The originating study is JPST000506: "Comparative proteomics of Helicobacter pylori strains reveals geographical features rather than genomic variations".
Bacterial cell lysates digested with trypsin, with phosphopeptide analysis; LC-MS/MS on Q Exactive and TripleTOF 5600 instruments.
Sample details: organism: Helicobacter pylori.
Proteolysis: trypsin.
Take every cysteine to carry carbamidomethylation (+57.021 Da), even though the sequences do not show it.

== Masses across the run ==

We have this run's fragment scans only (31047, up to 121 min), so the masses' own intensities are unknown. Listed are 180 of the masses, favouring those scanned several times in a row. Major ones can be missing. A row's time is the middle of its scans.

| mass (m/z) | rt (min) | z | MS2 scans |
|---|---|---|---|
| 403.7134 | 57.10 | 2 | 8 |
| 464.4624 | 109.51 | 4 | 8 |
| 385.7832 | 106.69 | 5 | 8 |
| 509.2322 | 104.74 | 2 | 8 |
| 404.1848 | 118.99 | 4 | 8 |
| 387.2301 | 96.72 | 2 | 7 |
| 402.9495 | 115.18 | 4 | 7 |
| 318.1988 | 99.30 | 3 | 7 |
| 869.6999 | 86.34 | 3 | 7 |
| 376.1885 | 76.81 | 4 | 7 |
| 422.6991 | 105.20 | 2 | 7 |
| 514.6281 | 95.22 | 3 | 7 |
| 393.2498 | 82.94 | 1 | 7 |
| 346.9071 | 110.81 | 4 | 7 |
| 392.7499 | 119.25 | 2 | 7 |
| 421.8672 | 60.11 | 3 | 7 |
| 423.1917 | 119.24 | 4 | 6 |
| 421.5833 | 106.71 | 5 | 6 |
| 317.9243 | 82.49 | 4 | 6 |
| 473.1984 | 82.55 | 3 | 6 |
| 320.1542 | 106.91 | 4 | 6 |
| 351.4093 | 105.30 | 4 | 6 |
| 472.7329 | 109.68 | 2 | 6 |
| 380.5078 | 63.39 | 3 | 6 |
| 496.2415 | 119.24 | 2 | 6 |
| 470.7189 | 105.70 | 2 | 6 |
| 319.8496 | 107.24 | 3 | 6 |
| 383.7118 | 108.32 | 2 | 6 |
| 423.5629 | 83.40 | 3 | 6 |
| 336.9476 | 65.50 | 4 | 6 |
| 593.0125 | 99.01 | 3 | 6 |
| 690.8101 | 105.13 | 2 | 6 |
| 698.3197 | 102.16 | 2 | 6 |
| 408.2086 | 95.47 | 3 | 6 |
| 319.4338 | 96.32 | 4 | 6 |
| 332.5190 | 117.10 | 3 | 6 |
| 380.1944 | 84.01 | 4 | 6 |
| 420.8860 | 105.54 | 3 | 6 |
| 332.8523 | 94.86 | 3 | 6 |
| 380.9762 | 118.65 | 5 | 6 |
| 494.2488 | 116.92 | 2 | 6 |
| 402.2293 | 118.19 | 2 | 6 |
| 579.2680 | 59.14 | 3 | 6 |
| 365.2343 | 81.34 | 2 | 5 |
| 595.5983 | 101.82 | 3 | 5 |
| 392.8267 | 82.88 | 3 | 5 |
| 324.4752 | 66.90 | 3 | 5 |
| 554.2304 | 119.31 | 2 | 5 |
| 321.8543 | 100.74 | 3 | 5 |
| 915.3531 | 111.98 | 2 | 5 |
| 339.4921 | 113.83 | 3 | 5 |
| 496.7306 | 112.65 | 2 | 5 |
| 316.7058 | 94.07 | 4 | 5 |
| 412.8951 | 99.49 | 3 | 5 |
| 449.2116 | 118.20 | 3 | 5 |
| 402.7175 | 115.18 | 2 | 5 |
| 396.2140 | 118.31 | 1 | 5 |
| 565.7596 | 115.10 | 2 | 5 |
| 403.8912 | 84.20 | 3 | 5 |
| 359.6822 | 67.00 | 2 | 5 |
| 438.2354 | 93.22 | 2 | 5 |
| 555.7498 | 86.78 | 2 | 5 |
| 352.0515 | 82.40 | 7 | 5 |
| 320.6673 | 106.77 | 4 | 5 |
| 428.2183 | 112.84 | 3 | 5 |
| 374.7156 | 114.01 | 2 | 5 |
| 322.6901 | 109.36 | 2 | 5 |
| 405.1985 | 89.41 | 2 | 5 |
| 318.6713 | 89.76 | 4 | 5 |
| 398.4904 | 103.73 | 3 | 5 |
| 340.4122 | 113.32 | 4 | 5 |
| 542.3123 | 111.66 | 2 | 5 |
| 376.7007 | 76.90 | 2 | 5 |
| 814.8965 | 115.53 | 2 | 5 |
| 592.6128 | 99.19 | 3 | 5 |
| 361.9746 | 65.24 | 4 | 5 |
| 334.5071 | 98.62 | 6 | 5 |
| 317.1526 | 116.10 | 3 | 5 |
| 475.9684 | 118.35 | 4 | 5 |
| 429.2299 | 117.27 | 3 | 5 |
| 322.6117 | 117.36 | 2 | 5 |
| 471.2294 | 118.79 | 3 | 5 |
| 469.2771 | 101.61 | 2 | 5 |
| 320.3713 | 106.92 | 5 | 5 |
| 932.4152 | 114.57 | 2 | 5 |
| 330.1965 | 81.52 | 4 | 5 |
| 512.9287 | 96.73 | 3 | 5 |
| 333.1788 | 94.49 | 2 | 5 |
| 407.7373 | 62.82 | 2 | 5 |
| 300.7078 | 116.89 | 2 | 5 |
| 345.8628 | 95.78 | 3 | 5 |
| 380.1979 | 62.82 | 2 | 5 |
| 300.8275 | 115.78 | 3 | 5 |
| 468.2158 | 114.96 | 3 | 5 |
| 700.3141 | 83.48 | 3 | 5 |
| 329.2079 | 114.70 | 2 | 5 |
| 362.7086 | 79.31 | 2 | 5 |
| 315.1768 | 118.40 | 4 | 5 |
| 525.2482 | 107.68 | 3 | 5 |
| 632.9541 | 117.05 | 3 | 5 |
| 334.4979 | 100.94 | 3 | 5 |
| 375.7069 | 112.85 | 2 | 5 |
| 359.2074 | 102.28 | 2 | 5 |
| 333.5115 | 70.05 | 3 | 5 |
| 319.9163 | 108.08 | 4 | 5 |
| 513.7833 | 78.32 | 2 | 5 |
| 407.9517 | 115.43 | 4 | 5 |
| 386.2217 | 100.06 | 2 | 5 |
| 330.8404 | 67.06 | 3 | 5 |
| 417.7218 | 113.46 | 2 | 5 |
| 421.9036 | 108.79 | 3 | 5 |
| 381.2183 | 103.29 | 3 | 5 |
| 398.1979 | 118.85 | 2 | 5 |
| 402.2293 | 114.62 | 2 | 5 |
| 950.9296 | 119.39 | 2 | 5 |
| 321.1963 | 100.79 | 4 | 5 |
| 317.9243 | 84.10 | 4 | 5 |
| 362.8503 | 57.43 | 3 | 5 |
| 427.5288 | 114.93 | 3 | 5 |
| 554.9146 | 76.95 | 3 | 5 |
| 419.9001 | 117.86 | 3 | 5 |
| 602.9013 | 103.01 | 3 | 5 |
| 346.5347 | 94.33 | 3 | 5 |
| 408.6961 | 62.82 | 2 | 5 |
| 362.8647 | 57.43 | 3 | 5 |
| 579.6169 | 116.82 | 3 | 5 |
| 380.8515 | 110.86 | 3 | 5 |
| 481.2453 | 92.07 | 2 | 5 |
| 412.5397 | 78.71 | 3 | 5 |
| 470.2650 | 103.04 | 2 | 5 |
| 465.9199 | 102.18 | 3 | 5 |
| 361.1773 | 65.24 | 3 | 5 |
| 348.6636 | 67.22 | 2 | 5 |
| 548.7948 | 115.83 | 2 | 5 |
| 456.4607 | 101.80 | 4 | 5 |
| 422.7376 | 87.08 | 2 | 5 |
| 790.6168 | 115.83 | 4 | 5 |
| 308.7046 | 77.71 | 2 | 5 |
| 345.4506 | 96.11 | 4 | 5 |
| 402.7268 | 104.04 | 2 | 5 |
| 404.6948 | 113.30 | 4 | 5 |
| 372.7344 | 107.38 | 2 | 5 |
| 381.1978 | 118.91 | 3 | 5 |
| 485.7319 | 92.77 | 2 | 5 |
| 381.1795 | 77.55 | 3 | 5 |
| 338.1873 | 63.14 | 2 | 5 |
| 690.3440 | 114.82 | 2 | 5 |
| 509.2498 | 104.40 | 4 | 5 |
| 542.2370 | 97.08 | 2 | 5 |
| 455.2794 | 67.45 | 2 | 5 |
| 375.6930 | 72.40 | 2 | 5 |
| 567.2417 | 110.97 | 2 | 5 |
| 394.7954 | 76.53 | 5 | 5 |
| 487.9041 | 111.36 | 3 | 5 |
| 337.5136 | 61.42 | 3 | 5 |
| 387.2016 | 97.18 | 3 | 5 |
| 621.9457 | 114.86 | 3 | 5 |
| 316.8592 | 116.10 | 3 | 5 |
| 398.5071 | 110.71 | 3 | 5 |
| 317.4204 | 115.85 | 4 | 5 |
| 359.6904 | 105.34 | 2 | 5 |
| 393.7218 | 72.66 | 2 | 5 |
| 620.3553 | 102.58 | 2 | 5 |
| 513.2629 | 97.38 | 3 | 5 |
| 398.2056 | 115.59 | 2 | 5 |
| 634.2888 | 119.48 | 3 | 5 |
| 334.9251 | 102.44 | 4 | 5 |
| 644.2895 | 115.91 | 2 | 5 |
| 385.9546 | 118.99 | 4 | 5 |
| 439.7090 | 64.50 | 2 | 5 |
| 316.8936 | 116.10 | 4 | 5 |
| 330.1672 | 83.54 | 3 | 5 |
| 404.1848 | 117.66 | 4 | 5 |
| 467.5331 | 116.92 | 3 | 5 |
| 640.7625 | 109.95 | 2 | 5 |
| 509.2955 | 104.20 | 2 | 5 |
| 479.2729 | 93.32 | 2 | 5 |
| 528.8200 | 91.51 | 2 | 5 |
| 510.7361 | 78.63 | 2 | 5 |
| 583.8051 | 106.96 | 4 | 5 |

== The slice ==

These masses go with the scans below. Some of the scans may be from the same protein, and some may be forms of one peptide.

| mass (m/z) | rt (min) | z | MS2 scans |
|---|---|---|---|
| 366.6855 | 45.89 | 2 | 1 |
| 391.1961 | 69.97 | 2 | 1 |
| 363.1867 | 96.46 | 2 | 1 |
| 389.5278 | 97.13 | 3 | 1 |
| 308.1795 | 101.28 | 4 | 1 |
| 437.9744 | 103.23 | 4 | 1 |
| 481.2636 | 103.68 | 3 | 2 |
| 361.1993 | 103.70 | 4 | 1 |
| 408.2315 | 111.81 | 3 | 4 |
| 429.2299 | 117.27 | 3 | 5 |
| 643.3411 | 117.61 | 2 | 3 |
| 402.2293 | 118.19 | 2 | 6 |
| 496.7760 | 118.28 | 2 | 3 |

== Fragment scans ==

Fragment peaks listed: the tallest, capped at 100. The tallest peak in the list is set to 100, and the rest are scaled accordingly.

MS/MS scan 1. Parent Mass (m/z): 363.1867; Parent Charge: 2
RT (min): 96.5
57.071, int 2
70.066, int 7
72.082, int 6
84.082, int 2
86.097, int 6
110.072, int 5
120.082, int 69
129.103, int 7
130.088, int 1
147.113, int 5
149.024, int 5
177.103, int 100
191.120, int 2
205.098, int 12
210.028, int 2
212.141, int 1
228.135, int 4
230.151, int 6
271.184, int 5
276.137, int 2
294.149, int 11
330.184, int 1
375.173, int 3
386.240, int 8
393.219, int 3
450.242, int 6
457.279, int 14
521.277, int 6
ID: GFAGVM[+15.9949]K
Estimated confidence: 0.99
Runners-up: nothing close
Fragment assignments: 177.10 = a2+, 120.08 = imm(F), 457.28 = y5-CH4SO+, 205.10 = b2+, 294.15 = y2+, 386.24 = y4-CH4SO+, 129.10 = y1-H2O+, 521.28 = y5+, 72.08 = imm(V), 230.15 = y2-CH4SO+, 450.24 = y4+, 147.11 = y1+, 228.14 = int(AGV), 375.17 = int(AGVM[+15.9949]), 393.22 = y3+, 84.08 = imm(K-NH3), 276.14 = b3+, 130.09 = y1-NH3+

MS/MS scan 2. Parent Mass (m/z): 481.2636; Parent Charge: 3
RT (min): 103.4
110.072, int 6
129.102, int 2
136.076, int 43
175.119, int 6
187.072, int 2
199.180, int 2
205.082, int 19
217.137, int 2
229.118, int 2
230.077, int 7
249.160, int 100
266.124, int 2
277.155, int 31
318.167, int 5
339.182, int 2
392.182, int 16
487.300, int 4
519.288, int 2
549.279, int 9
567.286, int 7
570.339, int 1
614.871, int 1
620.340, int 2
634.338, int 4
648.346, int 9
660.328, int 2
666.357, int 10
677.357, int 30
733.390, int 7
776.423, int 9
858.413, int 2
ID: HQTLSVVGTDTKR
Estimated confidence: 0.99
Runners-up: nothing close
Fragment assignments: 677.36 = y6+, 666.36 = b6+, 648.35 = b6-H2O+, 776.42 = y7+, 549.28 = b5-H2O+, 567.29 = b5+, 110.07 = imm(H), 175.12 = y1+, 634.34 = b12++, 339.18 = y6++, 620.34 = y5+, 519.29 = y4+, 266.12 = b2+, 660.33 = y6-NH3+

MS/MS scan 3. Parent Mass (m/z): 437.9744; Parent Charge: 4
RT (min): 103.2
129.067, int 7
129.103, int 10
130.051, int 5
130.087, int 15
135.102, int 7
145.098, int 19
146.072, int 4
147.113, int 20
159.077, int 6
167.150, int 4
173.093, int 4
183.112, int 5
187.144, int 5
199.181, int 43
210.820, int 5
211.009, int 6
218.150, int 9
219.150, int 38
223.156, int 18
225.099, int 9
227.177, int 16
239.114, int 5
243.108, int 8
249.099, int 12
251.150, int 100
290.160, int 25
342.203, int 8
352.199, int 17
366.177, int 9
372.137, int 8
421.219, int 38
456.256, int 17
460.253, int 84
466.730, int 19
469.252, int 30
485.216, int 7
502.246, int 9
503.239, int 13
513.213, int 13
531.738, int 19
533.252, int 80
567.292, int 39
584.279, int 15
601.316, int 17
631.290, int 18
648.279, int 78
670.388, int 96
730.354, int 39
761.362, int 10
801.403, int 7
ID: HLTSQVEHM[+15.9949]PLNQAK
Estimated confidence: 0.99
Runners-up: nothing close
Fragment assignments: 251.15 = b2+, 670.39 = y6+, 460.25 = y4+, 567.29 = b5+, 421.22 = b4-H2O+, 147.11 = y1+, 466.73 = b8++, 531.74 = b9-NH3++, 223.16 = a2+, 352.20 = b3+, 130.09 = y1-NH3+, 513.21 = int(VEHM[+15.9949]), 129.10 = y1-H2O+, 218.15 = y2+, 366.18 = int(VEH), 243.11 = int(NQ)

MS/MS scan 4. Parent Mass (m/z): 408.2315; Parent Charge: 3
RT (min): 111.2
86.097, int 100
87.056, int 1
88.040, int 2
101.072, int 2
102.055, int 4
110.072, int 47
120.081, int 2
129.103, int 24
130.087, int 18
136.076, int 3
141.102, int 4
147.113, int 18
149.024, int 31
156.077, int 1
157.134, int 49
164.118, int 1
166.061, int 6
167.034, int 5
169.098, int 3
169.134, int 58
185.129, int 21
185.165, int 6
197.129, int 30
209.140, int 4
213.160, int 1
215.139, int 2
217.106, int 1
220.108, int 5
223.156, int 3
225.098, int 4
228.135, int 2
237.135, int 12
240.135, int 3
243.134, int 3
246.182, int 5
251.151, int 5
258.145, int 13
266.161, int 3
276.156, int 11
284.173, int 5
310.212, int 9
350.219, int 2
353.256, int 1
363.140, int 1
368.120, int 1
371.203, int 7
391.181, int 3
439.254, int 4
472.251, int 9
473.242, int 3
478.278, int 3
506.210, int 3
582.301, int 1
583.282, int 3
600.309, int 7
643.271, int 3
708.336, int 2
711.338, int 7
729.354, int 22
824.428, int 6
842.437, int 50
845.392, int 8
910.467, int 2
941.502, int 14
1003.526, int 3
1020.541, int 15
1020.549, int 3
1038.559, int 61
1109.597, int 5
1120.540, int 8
ID: IAPVIEQTSHK
Estimated confidence: 0.99
Runners-up: nothing close
Fragment assignments: 86.10 = imm(L/I), 1038.56 = y9+, 169.13 = int(PV-CO), 842.44 = y7+, 157.13 = a2+, 110.07 = imm(H), 197.13 = int(PV), 129.10 = y1-H2O+, 729.35 = y6+, 185.13 = b2+, 130.09 = y1-NH3+, 147.11 = y1+, 941.50 = y8+, 310.21 = int(PVI), 472.25 = y4+, 371.20 = y3+, 711.34 = y6-H2O+, 600.31 = y5+, 185.17 = int(VI-CO), 824.43 = y7-H2O+, 284.17 = y2+, 1109.60 = y10+, 439.25 = int(PVIE), 141.10 = int(AP-CO), 102.06 = imm(E), 225.10 = int(SH), 243.13 = int(IE), 266.16 = y2-H2O+, 1020.55 = y9-H2O+, 583.28 = y5-NH3+, 169.10 = int(AP), 215.14 = int(IE-CO), 101.07 = imm(Q), 582.30 = y5-H2O+, 213.16 = int(VI)
Looks chimeric with: VHLNLHDDEK, 3+, precursor 407.21. Ions: 237.14 = b2+, 276.16 = y2+, 350.22 = b3+, 391.18 = y3+, 506.21 = y4+, 643.27 = y5+, 1120.54 = y9+

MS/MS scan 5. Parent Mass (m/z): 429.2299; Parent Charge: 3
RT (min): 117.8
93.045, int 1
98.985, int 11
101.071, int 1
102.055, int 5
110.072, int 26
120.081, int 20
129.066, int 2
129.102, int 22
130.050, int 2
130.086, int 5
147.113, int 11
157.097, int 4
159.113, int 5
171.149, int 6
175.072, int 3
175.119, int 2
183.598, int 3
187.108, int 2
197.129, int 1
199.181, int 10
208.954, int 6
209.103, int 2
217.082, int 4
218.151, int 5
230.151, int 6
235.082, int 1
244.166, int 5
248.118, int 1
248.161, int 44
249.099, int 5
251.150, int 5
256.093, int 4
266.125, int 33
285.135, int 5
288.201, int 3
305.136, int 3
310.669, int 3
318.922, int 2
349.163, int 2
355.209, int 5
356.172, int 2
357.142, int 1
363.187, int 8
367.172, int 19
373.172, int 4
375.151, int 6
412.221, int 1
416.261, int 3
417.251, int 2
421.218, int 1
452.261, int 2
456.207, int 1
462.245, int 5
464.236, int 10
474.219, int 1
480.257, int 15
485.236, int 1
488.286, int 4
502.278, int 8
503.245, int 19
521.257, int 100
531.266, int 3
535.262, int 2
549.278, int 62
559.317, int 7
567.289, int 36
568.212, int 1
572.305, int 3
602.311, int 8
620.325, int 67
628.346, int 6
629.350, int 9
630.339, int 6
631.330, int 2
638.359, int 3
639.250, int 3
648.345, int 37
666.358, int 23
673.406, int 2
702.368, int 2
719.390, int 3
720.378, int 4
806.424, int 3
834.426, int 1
Against scan 2, this peptide measures about 156.10 Da lighter. Recurring here: scan 2's b2+, b5+ and b6+. Shifted by that mass: that scan's y4+ to 363.19 (y3+ here), y5+ to 464.24 (y4+ here), y6+ to 521.26 (y5+ here), y7+ to 620.33 (y6+ here).
ID: HQTLSVVGTDTK
Estimated confidence: 0.99
Runners-up: nothing close
Fragment assignments: 521.26 = y5+, 620.33 = y6+, 549.28 = b5-H2O+, 248.16 = y2+, 648.35 = b6-H2O+, 567.29 = b5+, 266.13 = b2+, 110.07 = imm(H), 666.36 = b6+, 129.10 = y1-H2O+, 503.25 = y5-H2O+, 367.17 = b3+, 480.26 = b4+, 147.11 = y1+, 464.24 = y4+, 363.19 = y3+, 602.31 = y6-H2O+, 230.15 = y2-H2O+, 375.15 = int(GTDT), 130.09 = y1-NH3+, 249.10 = b2-NH3+, 159.11 = int(SV-CO), 373.17 = int(VGTD), 157.10 = int(VG), 217.08 = int(TD), 806.42 = y8+, 638.36 = a6+, 310.67 = y6++, 719.39 = y7+, 187.11 = int(SV), 452.26 = a4+, 702.37 = y7-NH3+, 349.16 = b3-H2O+, 248.12 = b2-H2O+, 101.07 = imm(Q)

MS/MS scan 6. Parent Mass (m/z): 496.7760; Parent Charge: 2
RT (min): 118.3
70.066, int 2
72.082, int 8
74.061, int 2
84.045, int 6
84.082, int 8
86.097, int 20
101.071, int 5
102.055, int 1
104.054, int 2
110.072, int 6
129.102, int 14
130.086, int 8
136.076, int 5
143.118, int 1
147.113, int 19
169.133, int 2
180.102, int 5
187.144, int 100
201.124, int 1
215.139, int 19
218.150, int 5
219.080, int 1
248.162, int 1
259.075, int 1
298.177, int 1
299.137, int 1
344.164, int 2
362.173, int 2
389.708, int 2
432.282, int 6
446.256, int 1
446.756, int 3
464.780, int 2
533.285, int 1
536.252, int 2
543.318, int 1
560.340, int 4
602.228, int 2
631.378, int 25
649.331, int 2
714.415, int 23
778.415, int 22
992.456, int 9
ID: TLM[+15.9949]AQTLAK
Estimated confidence: 0.99
Runners-up: nothing close
Fragment assignments: 187.14 = a2+, 631.38 = y6+, 714.42 = y7-CH4SO+, 778.42 = y7+, 86.10 = imm(L/I), 215.14 = b2+, 147.11 = y1+, 129.10 = y1-H2O+, 130.09 = y1-NH3+, 84.08 = imm(K-NH3), 84.05 = imm(Q-NH3), 432.28 = y4+, 218.15 = y2+, 101.07 = imm(Q), 560.34 = y5+, 74.06 = a1+, 362.17 = b3+, 389.71 = y7++, 464.78 = precursor-CH4SO++, 104.05 = imm(M), 344.16 = b3-H2O+, 201.12 = y2-NH3+, 298.18 = b3-CH4SO+, 543.32 = y5-NH3+, 219.08 = int(M[+15.9949]A), 446.26 = y8++

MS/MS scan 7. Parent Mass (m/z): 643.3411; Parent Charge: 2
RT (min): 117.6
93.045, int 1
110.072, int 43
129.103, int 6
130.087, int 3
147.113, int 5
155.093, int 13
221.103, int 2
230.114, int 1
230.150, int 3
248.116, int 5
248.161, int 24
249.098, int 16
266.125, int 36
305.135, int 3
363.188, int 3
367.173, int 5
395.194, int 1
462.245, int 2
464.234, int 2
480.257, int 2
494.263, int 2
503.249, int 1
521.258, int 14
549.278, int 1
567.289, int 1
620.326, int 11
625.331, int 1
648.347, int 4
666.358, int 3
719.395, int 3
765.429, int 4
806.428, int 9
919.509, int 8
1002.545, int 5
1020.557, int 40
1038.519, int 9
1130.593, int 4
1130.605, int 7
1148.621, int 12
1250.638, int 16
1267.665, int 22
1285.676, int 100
Same neutral mass as scan 5, at another charge and at about the same time. Shared peaks include that scan's y1+, y2+, y3+, y4+, y5+, y6+, y7+ and y8+.
ID: HQTLSVVGTDTK
Estimated confidence: 0.99
Runners-up: nothing close
Fragment assignments: 1285.68 = precursor+, 110.07 = imm(H), 1020.56 = y10+, 266.13 = b2+, 248.16 = y2+, 249.10 = b2-NH3+, 521.26 = y5+, 1148.62 = y11+, 620.33 = y6+, 806.43 = y8+, 1038.52 = b10+, 919.51 = y9+, 1130.61 = y11-H2O+, 129.10 = y1-H2O+, 147.11 = y1+, 1002.55 = y10-H2O+, 367.17 = b3+, 248.12 = b2-H2O+, 765.43 = b7+, 648.35 = b6-H2O+, 719.40 = y7+, 666.36 = b6+, 363.19 = y3+, 230.15 = y2-H2O+, 130.09 = y1-NH3+, 480.26 = b4+, 464.23 = y4+, 549.28 = b5-H2O+, 567.29 = b5+, 230.11 = int(QT), 503.25 = y5-H2O+

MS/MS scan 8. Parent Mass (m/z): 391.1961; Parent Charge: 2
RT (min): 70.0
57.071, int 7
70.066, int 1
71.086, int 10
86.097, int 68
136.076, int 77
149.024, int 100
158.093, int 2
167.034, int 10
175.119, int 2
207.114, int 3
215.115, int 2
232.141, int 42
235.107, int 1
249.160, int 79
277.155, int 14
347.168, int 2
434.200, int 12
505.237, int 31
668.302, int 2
ID: LYASDGR
Estimated confidence: 0.99
Runners-up: nothing close
Fragment assignments: 249.16 = a2+, 136.08 = imm(Y), 86.10 = imm(L/I), 232.14 = y2+, 505.24 = y5+, 277.16 = b2+, 434.20 = y4+, 207.11 = int(YA-CO), 175.12 = y1+, 347.17 = y3+, 158.09 = y1-NH3+, 215.12 = y2-NH3+, 668.30 = y6+, 235.11 = int(YA)

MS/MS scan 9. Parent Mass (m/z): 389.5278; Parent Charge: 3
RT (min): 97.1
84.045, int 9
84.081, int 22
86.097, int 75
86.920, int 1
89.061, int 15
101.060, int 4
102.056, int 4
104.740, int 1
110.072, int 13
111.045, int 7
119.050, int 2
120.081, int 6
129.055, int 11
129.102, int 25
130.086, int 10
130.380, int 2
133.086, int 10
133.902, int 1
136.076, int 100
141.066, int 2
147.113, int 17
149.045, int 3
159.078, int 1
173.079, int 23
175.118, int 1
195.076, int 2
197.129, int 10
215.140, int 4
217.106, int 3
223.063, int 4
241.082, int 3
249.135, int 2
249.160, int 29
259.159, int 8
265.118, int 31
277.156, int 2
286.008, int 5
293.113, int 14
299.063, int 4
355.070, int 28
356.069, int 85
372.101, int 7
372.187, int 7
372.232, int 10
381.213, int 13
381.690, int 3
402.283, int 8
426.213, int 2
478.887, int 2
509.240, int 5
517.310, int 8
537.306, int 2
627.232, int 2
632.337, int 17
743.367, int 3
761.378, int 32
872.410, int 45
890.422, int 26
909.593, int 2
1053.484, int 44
ID: LYEEDDRVK
Estimated confidence: 0.99
Runners-up: nothing close
Fragment assignments: 136.08 = imm(Y), 86.10 = imm(L/I), 872.41 = y7-H2O+, 1053.48 = y8+, 761.38 = y6+, 265.12 = int(YE-CO), 249.16 = a2+, 890.42 = y7+, 129.10 = y1-H2O+, 84.08 = imm(K-NH3), 147.11 = y1+, 632.34 = y5+, 293.11 = int(YE), 130.09 = y1-NH3+, 84.05 = imm(E-H2O), 517.31 = y4+, 259.16 = y4++, 402.28 = y3+, 372.19 = y6-H2O++, 102.06 = imm(E), 743.37 = y6-H2O+, 277.16 = b2+

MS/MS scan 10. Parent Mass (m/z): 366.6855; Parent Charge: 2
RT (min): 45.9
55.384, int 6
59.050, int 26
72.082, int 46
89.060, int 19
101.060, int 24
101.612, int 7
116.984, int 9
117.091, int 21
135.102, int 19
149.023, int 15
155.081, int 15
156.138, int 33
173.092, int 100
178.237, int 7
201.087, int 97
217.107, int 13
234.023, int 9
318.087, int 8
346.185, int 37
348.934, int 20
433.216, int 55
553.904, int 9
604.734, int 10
ID: AEVSGGGR
Estimated confidence: 0.90
Runners-up: nothing close
Fragment assignments: 173.09 = a2+, 201.09 = b2+, 433.22 = y5+, 72.08 = imm(V), 346.19 = y4+, 217.11 = y5++

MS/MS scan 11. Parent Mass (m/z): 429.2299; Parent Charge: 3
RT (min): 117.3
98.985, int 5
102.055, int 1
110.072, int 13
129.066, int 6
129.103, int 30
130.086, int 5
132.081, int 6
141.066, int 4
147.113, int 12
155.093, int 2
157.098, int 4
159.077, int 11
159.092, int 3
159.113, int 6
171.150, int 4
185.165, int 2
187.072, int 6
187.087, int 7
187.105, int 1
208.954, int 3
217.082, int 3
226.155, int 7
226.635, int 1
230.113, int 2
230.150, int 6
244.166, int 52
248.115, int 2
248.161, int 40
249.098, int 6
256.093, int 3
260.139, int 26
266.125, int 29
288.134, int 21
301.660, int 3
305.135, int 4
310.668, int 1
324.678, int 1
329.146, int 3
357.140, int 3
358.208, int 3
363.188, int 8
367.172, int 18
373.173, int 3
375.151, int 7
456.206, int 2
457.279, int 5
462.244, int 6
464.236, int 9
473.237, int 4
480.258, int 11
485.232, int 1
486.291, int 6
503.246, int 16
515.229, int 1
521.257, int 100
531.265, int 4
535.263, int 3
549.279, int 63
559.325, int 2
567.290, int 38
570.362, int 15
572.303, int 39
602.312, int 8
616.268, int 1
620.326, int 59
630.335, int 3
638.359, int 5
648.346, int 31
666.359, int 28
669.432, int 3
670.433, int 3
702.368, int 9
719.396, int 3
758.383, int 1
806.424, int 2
The same precursor as scan 5. Shared peaks include scan 5's y2+, y3+, y4+, y5+, y6+, y6++, y7+ and y8+.
ID: HQTLSVVGTDTK
Estimated confidence: 0.99
Runners-up: nothing close
Fragment assignments: 521.26 = y5+, 549.28 = b5-H2O+, 620.33 = y6+, 248.16 = y2+, 567.29 = b5+, 648.35 = b6-H2O+, 129.10 = y1-H2O+, 266.13 = b2+, 666.36 = b6+, 367.17 = b3+, 503.25 = y5-H2O+, 110.07 = imm(H), 147.11 = y1+, 480.26 = b4+, 159.08 = int(GT), 464.24 = y4+, 702.37 = y7-NH3+, 363.19 = y3+, 602.31 = y6-H2O+, 375.15 = int(GTDT), 230.15 = y2-H2O+, 249.10 = b2-NH3+, 130.09 = y1-NH3+, 638.36 = a6+, 141.07 = int(GT-H2O), 157.10 = int(VG), 373.17 = int(VGTD), 217.08 = int(TD), 301.66 = y6-H2O++, 719.40 = y7+, 248.12 = b2-H2O+, 806.42 = y8+, 230.11 = int(QT), 324.68 = b6-H2O++, 310.67 = y6++
Looks chimeric with: DAVLVNPK, 2+, precursor 428.25. Ions: 187.07 = b2+, 244.17 = y2+, 358.21 = y3+, 457.28 = y4+, 570.36 = y5+, 669.43 = y6+

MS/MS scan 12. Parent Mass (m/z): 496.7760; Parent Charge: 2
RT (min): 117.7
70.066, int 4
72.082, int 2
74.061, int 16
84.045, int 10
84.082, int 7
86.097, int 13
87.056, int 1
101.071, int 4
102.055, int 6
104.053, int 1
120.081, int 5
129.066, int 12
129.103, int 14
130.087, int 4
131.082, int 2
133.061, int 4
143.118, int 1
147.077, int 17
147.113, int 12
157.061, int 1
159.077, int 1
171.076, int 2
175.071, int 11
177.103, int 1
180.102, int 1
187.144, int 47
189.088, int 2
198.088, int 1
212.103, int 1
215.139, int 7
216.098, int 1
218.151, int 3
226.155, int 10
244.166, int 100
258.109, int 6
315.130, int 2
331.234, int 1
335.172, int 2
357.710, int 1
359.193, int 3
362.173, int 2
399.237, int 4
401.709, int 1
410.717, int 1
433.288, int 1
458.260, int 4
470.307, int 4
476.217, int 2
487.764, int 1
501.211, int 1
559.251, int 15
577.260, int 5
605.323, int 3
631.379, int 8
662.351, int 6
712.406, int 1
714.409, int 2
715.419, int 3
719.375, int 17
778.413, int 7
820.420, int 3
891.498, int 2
Same precursor as scan 6. The peaks in common include scan 6's b2+, b3+, y1+, y2+, y6+ and y7+.
ID: TLM[+15.9949]AQTLAK
Estimated confidence: 0.99
Runners-up: nothing close
Fragment assignments: 187.14 = a2+, 74.06 = a1+, 129.10 = y1-H2O+, 86.10 = imm(L/I), 147.11 = y1+, 84.05 = imm(Q-NH3), 631.38 = y6+, 215.14 = b2+, 778.41 = y7+, 84.08 = imm(K-NH3), 130.09 = y1-NH3+, 101.07 = imm(Q), 218.15 = y2+, 891.50 = y8+, 362.17 = b3+, 331.23 = y3+, 104.05 = imm(M)
Looks chimeric with: SSTGGFVDPK, 2+, precursor 497.75. Ions: 175.07 = b2+, 244.17 = y2+, 359.19 = y3+, 458.26 = y4+, 662.35 = y6+, 719.38 = y7+, 820.42 = y8+

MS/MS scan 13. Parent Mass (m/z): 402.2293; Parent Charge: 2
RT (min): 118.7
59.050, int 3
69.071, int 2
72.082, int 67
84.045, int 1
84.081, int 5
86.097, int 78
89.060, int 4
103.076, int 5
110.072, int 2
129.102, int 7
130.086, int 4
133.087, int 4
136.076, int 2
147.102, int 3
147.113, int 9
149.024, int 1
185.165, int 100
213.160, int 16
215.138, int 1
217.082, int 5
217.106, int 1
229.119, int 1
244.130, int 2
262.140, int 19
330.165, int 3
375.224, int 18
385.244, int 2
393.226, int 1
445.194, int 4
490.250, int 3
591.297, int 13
ID: VITDLDK
Estimated confidence: 0.98
Runners-up: nothing close
Fragment assignments: 185.17 = a2+, 86.10 = imm(L/I), 72.08 = imm(V), 262.14 = y2+, 375.22 = y3+, 213.16 = b2+, 591.30 = y5+, 147.11 = y1+, 129.10 = y1-H2O+, 217.08 = int(TD), 84.08 = imm(K-NH3), 445.19 = int(TDLD), 130.09 = y1-NH3+, 490.25 = y4+, 330.17 = int(ITD), 244.13 = y2-H2O+, 215.14 = int(IT), 229.12 = int(DL), 393.23 = precursor-H2O++

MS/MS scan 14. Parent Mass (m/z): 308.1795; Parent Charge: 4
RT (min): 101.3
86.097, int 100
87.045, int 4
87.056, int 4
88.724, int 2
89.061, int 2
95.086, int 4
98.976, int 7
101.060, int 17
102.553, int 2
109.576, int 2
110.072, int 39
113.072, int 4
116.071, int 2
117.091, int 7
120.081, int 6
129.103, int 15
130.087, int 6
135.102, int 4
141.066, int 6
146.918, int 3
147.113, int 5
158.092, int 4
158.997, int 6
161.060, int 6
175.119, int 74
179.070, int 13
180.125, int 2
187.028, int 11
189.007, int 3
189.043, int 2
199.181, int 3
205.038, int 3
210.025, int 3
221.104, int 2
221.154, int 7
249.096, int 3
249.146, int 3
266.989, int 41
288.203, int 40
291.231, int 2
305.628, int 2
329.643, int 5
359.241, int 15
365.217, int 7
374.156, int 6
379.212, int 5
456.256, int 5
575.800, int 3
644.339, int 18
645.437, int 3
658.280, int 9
ID: KREETLNALR
Estimated confidence: 0.99
Runners-up: nothing close
Fragment assignments: 86.10 = imm(L/I), 175.12 = y1+, 288.20 = y2+, 644.34 = b5+, 359.24 = y3+, 379.21 = b6++, 456.26 = y4-NH3+, 87.06 = imm(N), 158.09 = y1-NH3+, 180.13 = y3++

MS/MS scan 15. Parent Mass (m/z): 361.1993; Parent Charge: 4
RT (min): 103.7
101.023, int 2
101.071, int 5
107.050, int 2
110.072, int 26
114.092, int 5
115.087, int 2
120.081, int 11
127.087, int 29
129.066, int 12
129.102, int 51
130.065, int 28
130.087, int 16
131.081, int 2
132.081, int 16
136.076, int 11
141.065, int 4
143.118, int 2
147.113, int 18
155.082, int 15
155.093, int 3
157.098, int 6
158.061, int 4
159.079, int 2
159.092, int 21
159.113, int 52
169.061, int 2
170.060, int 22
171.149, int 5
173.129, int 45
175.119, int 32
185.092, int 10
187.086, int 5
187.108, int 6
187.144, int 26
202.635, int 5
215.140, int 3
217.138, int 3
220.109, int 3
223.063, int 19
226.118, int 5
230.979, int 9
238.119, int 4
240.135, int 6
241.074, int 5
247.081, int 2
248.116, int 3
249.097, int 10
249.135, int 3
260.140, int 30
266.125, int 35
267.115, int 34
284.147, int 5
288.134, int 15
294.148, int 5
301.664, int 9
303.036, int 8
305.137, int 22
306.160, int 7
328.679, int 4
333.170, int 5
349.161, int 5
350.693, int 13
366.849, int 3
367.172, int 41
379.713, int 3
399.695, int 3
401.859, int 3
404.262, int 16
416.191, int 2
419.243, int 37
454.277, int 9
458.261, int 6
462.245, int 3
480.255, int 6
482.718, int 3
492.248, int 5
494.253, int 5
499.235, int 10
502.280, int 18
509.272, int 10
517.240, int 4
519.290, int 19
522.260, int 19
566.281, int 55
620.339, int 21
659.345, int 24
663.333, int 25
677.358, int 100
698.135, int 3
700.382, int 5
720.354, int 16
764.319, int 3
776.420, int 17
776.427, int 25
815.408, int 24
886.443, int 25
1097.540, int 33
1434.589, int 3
Same neutral mass as scan 2, at another charge and at about the same time. Shared peaks include that scan's b2+, y1+, y4+, y5+, y6+ and y7+.
ID: HQTLSVVGTDTKR
Estimated confidence: 0.99
Runners-up: nothing close
Fragment assignments: 677.36 = y6+, 367.17 = b3+, 266.13 = b2+, 175.12 = y1+, 110.07 = imm(H), 776.43 = y7+, 659.35 = y6-H2O+, 620.34 = y5+, 519.29 = y4+, 404.26 = y3+, 249.10 = b2-NH3+, 301.66 = y5-H2O++, 480.26 = b4+, 101.07 = imm(Q), 284.15 = b5++, 202.64 = y3++, 349.16 = b3-H2O+, 379.71 = y7-H2O++, 248.12 = b2-H2O+

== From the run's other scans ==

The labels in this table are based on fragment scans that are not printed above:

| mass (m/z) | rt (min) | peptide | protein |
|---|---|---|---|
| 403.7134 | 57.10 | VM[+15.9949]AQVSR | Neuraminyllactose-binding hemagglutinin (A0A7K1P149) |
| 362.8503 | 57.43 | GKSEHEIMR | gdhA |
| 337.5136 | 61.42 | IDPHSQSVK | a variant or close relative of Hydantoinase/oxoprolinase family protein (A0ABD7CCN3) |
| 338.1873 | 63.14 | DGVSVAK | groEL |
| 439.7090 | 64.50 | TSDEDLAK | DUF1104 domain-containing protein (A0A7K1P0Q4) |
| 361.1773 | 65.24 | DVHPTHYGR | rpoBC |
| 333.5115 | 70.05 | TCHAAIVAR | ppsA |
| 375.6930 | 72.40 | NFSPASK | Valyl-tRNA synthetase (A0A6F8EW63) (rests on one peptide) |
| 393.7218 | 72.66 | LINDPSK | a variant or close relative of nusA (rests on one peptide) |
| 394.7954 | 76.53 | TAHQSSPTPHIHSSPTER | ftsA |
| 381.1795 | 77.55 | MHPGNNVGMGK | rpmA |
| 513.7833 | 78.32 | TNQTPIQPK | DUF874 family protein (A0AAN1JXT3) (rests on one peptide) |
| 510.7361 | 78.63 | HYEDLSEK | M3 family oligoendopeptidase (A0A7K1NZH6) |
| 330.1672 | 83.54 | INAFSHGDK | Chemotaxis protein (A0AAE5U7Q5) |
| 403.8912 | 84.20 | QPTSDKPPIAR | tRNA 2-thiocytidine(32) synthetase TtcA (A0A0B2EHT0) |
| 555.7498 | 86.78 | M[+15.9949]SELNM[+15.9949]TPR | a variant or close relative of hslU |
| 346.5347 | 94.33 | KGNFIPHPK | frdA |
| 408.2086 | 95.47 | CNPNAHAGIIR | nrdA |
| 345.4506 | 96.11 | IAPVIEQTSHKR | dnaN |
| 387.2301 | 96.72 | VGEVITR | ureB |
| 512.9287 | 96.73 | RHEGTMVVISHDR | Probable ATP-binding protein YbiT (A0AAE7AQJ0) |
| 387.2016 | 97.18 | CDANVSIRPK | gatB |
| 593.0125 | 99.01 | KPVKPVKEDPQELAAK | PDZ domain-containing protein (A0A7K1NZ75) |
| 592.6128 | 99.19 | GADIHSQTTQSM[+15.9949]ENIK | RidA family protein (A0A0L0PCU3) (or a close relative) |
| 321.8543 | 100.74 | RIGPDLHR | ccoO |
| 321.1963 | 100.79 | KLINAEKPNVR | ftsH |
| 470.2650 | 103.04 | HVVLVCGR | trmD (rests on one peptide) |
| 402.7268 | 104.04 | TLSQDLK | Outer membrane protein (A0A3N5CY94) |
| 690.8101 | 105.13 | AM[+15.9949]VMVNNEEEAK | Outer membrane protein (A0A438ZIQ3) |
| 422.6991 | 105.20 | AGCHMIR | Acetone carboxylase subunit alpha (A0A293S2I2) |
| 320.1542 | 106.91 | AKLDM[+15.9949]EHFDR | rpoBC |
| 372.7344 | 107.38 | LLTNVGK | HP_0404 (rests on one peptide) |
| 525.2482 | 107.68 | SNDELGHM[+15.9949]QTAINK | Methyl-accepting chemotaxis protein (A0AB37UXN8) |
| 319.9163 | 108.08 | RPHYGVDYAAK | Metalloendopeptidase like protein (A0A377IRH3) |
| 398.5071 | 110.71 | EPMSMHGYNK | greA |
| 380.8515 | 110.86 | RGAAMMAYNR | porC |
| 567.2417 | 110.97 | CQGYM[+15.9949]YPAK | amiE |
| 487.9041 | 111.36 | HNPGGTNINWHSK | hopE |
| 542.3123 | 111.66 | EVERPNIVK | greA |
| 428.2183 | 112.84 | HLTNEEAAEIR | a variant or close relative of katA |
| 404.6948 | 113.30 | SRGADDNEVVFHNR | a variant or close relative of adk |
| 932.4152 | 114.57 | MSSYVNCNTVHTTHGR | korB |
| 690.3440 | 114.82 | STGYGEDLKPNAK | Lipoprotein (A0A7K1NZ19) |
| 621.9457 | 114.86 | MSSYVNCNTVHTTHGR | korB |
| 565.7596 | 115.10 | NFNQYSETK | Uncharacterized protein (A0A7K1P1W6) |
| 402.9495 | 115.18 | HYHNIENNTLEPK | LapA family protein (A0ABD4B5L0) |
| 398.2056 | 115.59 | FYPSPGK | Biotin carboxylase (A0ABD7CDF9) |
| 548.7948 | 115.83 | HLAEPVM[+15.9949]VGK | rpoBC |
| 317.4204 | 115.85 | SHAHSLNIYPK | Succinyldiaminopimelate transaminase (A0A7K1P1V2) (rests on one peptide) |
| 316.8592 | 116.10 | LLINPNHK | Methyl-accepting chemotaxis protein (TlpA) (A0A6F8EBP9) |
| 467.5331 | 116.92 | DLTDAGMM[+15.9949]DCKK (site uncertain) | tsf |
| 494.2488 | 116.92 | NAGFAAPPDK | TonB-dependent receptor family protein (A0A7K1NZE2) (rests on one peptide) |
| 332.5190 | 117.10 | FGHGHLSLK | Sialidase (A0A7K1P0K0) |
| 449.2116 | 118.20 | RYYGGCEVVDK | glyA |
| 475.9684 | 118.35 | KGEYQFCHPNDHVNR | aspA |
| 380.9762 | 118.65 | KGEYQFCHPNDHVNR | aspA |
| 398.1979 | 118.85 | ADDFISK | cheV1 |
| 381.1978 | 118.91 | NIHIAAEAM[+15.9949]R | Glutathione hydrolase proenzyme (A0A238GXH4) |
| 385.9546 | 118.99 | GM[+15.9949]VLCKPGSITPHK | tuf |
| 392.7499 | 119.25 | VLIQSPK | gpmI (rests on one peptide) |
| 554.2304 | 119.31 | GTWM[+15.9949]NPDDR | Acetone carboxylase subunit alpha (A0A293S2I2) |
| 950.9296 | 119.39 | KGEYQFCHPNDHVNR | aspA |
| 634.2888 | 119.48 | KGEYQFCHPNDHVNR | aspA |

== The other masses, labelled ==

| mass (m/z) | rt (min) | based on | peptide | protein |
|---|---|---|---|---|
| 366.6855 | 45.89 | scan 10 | AEVSGGGR | rplD |
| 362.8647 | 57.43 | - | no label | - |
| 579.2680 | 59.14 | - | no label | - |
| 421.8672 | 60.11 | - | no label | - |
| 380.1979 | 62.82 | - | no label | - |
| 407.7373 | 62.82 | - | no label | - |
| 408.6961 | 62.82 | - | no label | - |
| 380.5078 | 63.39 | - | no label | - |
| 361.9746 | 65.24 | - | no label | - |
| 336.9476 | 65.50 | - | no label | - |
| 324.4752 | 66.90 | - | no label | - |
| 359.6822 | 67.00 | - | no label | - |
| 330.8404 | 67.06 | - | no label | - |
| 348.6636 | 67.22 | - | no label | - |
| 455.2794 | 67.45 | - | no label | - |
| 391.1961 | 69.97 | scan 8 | LYASDGR | NAD(P)H-dependent oxidoreductase (A0A5M8VN75) |
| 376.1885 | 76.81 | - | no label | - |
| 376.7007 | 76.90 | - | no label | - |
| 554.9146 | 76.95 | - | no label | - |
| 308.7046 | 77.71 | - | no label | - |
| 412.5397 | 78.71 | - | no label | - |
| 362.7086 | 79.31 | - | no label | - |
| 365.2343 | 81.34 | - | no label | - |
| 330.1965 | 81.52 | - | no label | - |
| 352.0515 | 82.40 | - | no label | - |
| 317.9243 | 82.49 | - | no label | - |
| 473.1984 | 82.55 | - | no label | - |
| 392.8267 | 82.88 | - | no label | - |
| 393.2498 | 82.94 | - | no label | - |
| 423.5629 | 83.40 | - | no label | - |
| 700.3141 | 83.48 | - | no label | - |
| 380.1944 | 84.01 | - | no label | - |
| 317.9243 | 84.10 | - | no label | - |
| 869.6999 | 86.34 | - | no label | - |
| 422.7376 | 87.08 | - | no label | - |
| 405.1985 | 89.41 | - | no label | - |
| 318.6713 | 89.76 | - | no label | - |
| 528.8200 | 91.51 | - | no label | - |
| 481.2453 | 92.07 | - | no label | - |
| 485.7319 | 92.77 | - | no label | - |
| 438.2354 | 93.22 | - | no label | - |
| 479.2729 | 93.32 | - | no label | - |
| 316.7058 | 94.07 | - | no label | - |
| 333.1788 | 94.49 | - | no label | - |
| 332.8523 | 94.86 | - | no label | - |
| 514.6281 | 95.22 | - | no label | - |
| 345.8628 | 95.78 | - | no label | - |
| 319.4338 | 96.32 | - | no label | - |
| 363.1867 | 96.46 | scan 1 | GFAGVM[+15.9949]K | rplC |
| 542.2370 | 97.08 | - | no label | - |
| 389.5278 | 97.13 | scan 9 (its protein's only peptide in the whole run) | LYEEDDRVK | Prohead core protein (A0AAC8SBI2) (rests on one peptide) |
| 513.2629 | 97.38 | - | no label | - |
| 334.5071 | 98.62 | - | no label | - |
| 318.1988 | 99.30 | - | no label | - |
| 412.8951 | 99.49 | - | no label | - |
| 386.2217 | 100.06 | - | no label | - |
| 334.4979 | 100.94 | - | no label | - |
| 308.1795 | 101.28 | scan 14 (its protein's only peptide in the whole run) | KREETLNALR | Lipoprotein (A0AAE7TS54) (rests on one peptide) |
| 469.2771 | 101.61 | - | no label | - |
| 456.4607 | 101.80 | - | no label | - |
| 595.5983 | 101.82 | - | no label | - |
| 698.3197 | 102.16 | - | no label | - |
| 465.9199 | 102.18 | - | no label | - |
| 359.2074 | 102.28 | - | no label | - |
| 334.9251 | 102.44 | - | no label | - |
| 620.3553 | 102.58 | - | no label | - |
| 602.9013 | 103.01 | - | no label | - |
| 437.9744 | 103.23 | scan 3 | HLTSQVEHM[+15.9949]PLNQAK | alaS |
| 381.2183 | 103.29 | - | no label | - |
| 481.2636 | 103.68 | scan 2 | HQTLSVVGTDTKR | dnaN |
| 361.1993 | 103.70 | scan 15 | HQTLSVVGTDTKR | dnaN |
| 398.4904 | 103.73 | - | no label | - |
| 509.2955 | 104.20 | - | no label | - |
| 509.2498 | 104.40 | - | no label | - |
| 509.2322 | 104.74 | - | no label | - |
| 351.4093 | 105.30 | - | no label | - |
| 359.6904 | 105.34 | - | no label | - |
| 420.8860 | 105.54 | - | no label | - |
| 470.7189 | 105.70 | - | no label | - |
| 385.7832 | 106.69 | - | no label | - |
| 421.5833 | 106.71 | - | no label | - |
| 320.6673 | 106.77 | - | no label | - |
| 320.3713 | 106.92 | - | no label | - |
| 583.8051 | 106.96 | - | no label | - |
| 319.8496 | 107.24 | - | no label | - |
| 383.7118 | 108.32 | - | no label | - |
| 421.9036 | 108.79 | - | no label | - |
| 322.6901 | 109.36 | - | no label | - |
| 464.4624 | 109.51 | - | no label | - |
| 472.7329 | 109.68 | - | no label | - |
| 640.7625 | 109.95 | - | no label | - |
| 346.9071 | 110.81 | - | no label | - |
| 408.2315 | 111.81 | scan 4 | IAPVIEQTSHK | dnaN |
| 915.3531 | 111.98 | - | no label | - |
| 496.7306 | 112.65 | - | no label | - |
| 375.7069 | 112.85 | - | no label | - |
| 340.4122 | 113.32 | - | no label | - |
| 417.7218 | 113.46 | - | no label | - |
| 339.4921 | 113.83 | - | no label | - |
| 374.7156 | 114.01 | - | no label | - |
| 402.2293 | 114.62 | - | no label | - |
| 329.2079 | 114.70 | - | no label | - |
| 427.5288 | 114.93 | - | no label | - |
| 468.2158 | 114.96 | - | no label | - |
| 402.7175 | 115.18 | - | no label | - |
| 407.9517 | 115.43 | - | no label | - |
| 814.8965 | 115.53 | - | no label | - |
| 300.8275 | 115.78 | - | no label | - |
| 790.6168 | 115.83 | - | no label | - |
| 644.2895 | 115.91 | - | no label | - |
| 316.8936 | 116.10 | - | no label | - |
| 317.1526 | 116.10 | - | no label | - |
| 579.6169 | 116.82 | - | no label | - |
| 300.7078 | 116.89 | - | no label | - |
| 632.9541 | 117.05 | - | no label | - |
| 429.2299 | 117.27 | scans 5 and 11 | HQTLSVVGTDTK | dnaN |
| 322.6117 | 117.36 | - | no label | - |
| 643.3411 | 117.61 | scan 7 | HQTLSVVGTDTK | dnaN |
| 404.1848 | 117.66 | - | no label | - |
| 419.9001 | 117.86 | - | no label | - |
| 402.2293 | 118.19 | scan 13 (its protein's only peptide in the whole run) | VITDLDK | scoA (rests on one peptide) |
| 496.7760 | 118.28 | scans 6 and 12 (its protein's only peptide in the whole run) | TLM[+15.9949]AQTLAK | clpX (rests on one peptide) |
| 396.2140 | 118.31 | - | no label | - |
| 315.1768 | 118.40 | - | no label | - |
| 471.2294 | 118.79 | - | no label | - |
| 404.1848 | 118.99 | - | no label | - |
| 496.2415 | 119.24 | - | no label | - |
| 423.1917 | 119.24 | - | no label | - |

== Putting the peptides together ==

- Scans 2, 4, 5, 7, 11 and 15: 3 peptides of Beta sliding clamp (dnaN, Q9ZLX4). These scans cover residues 141-151 and 165-177 of its 374 residues.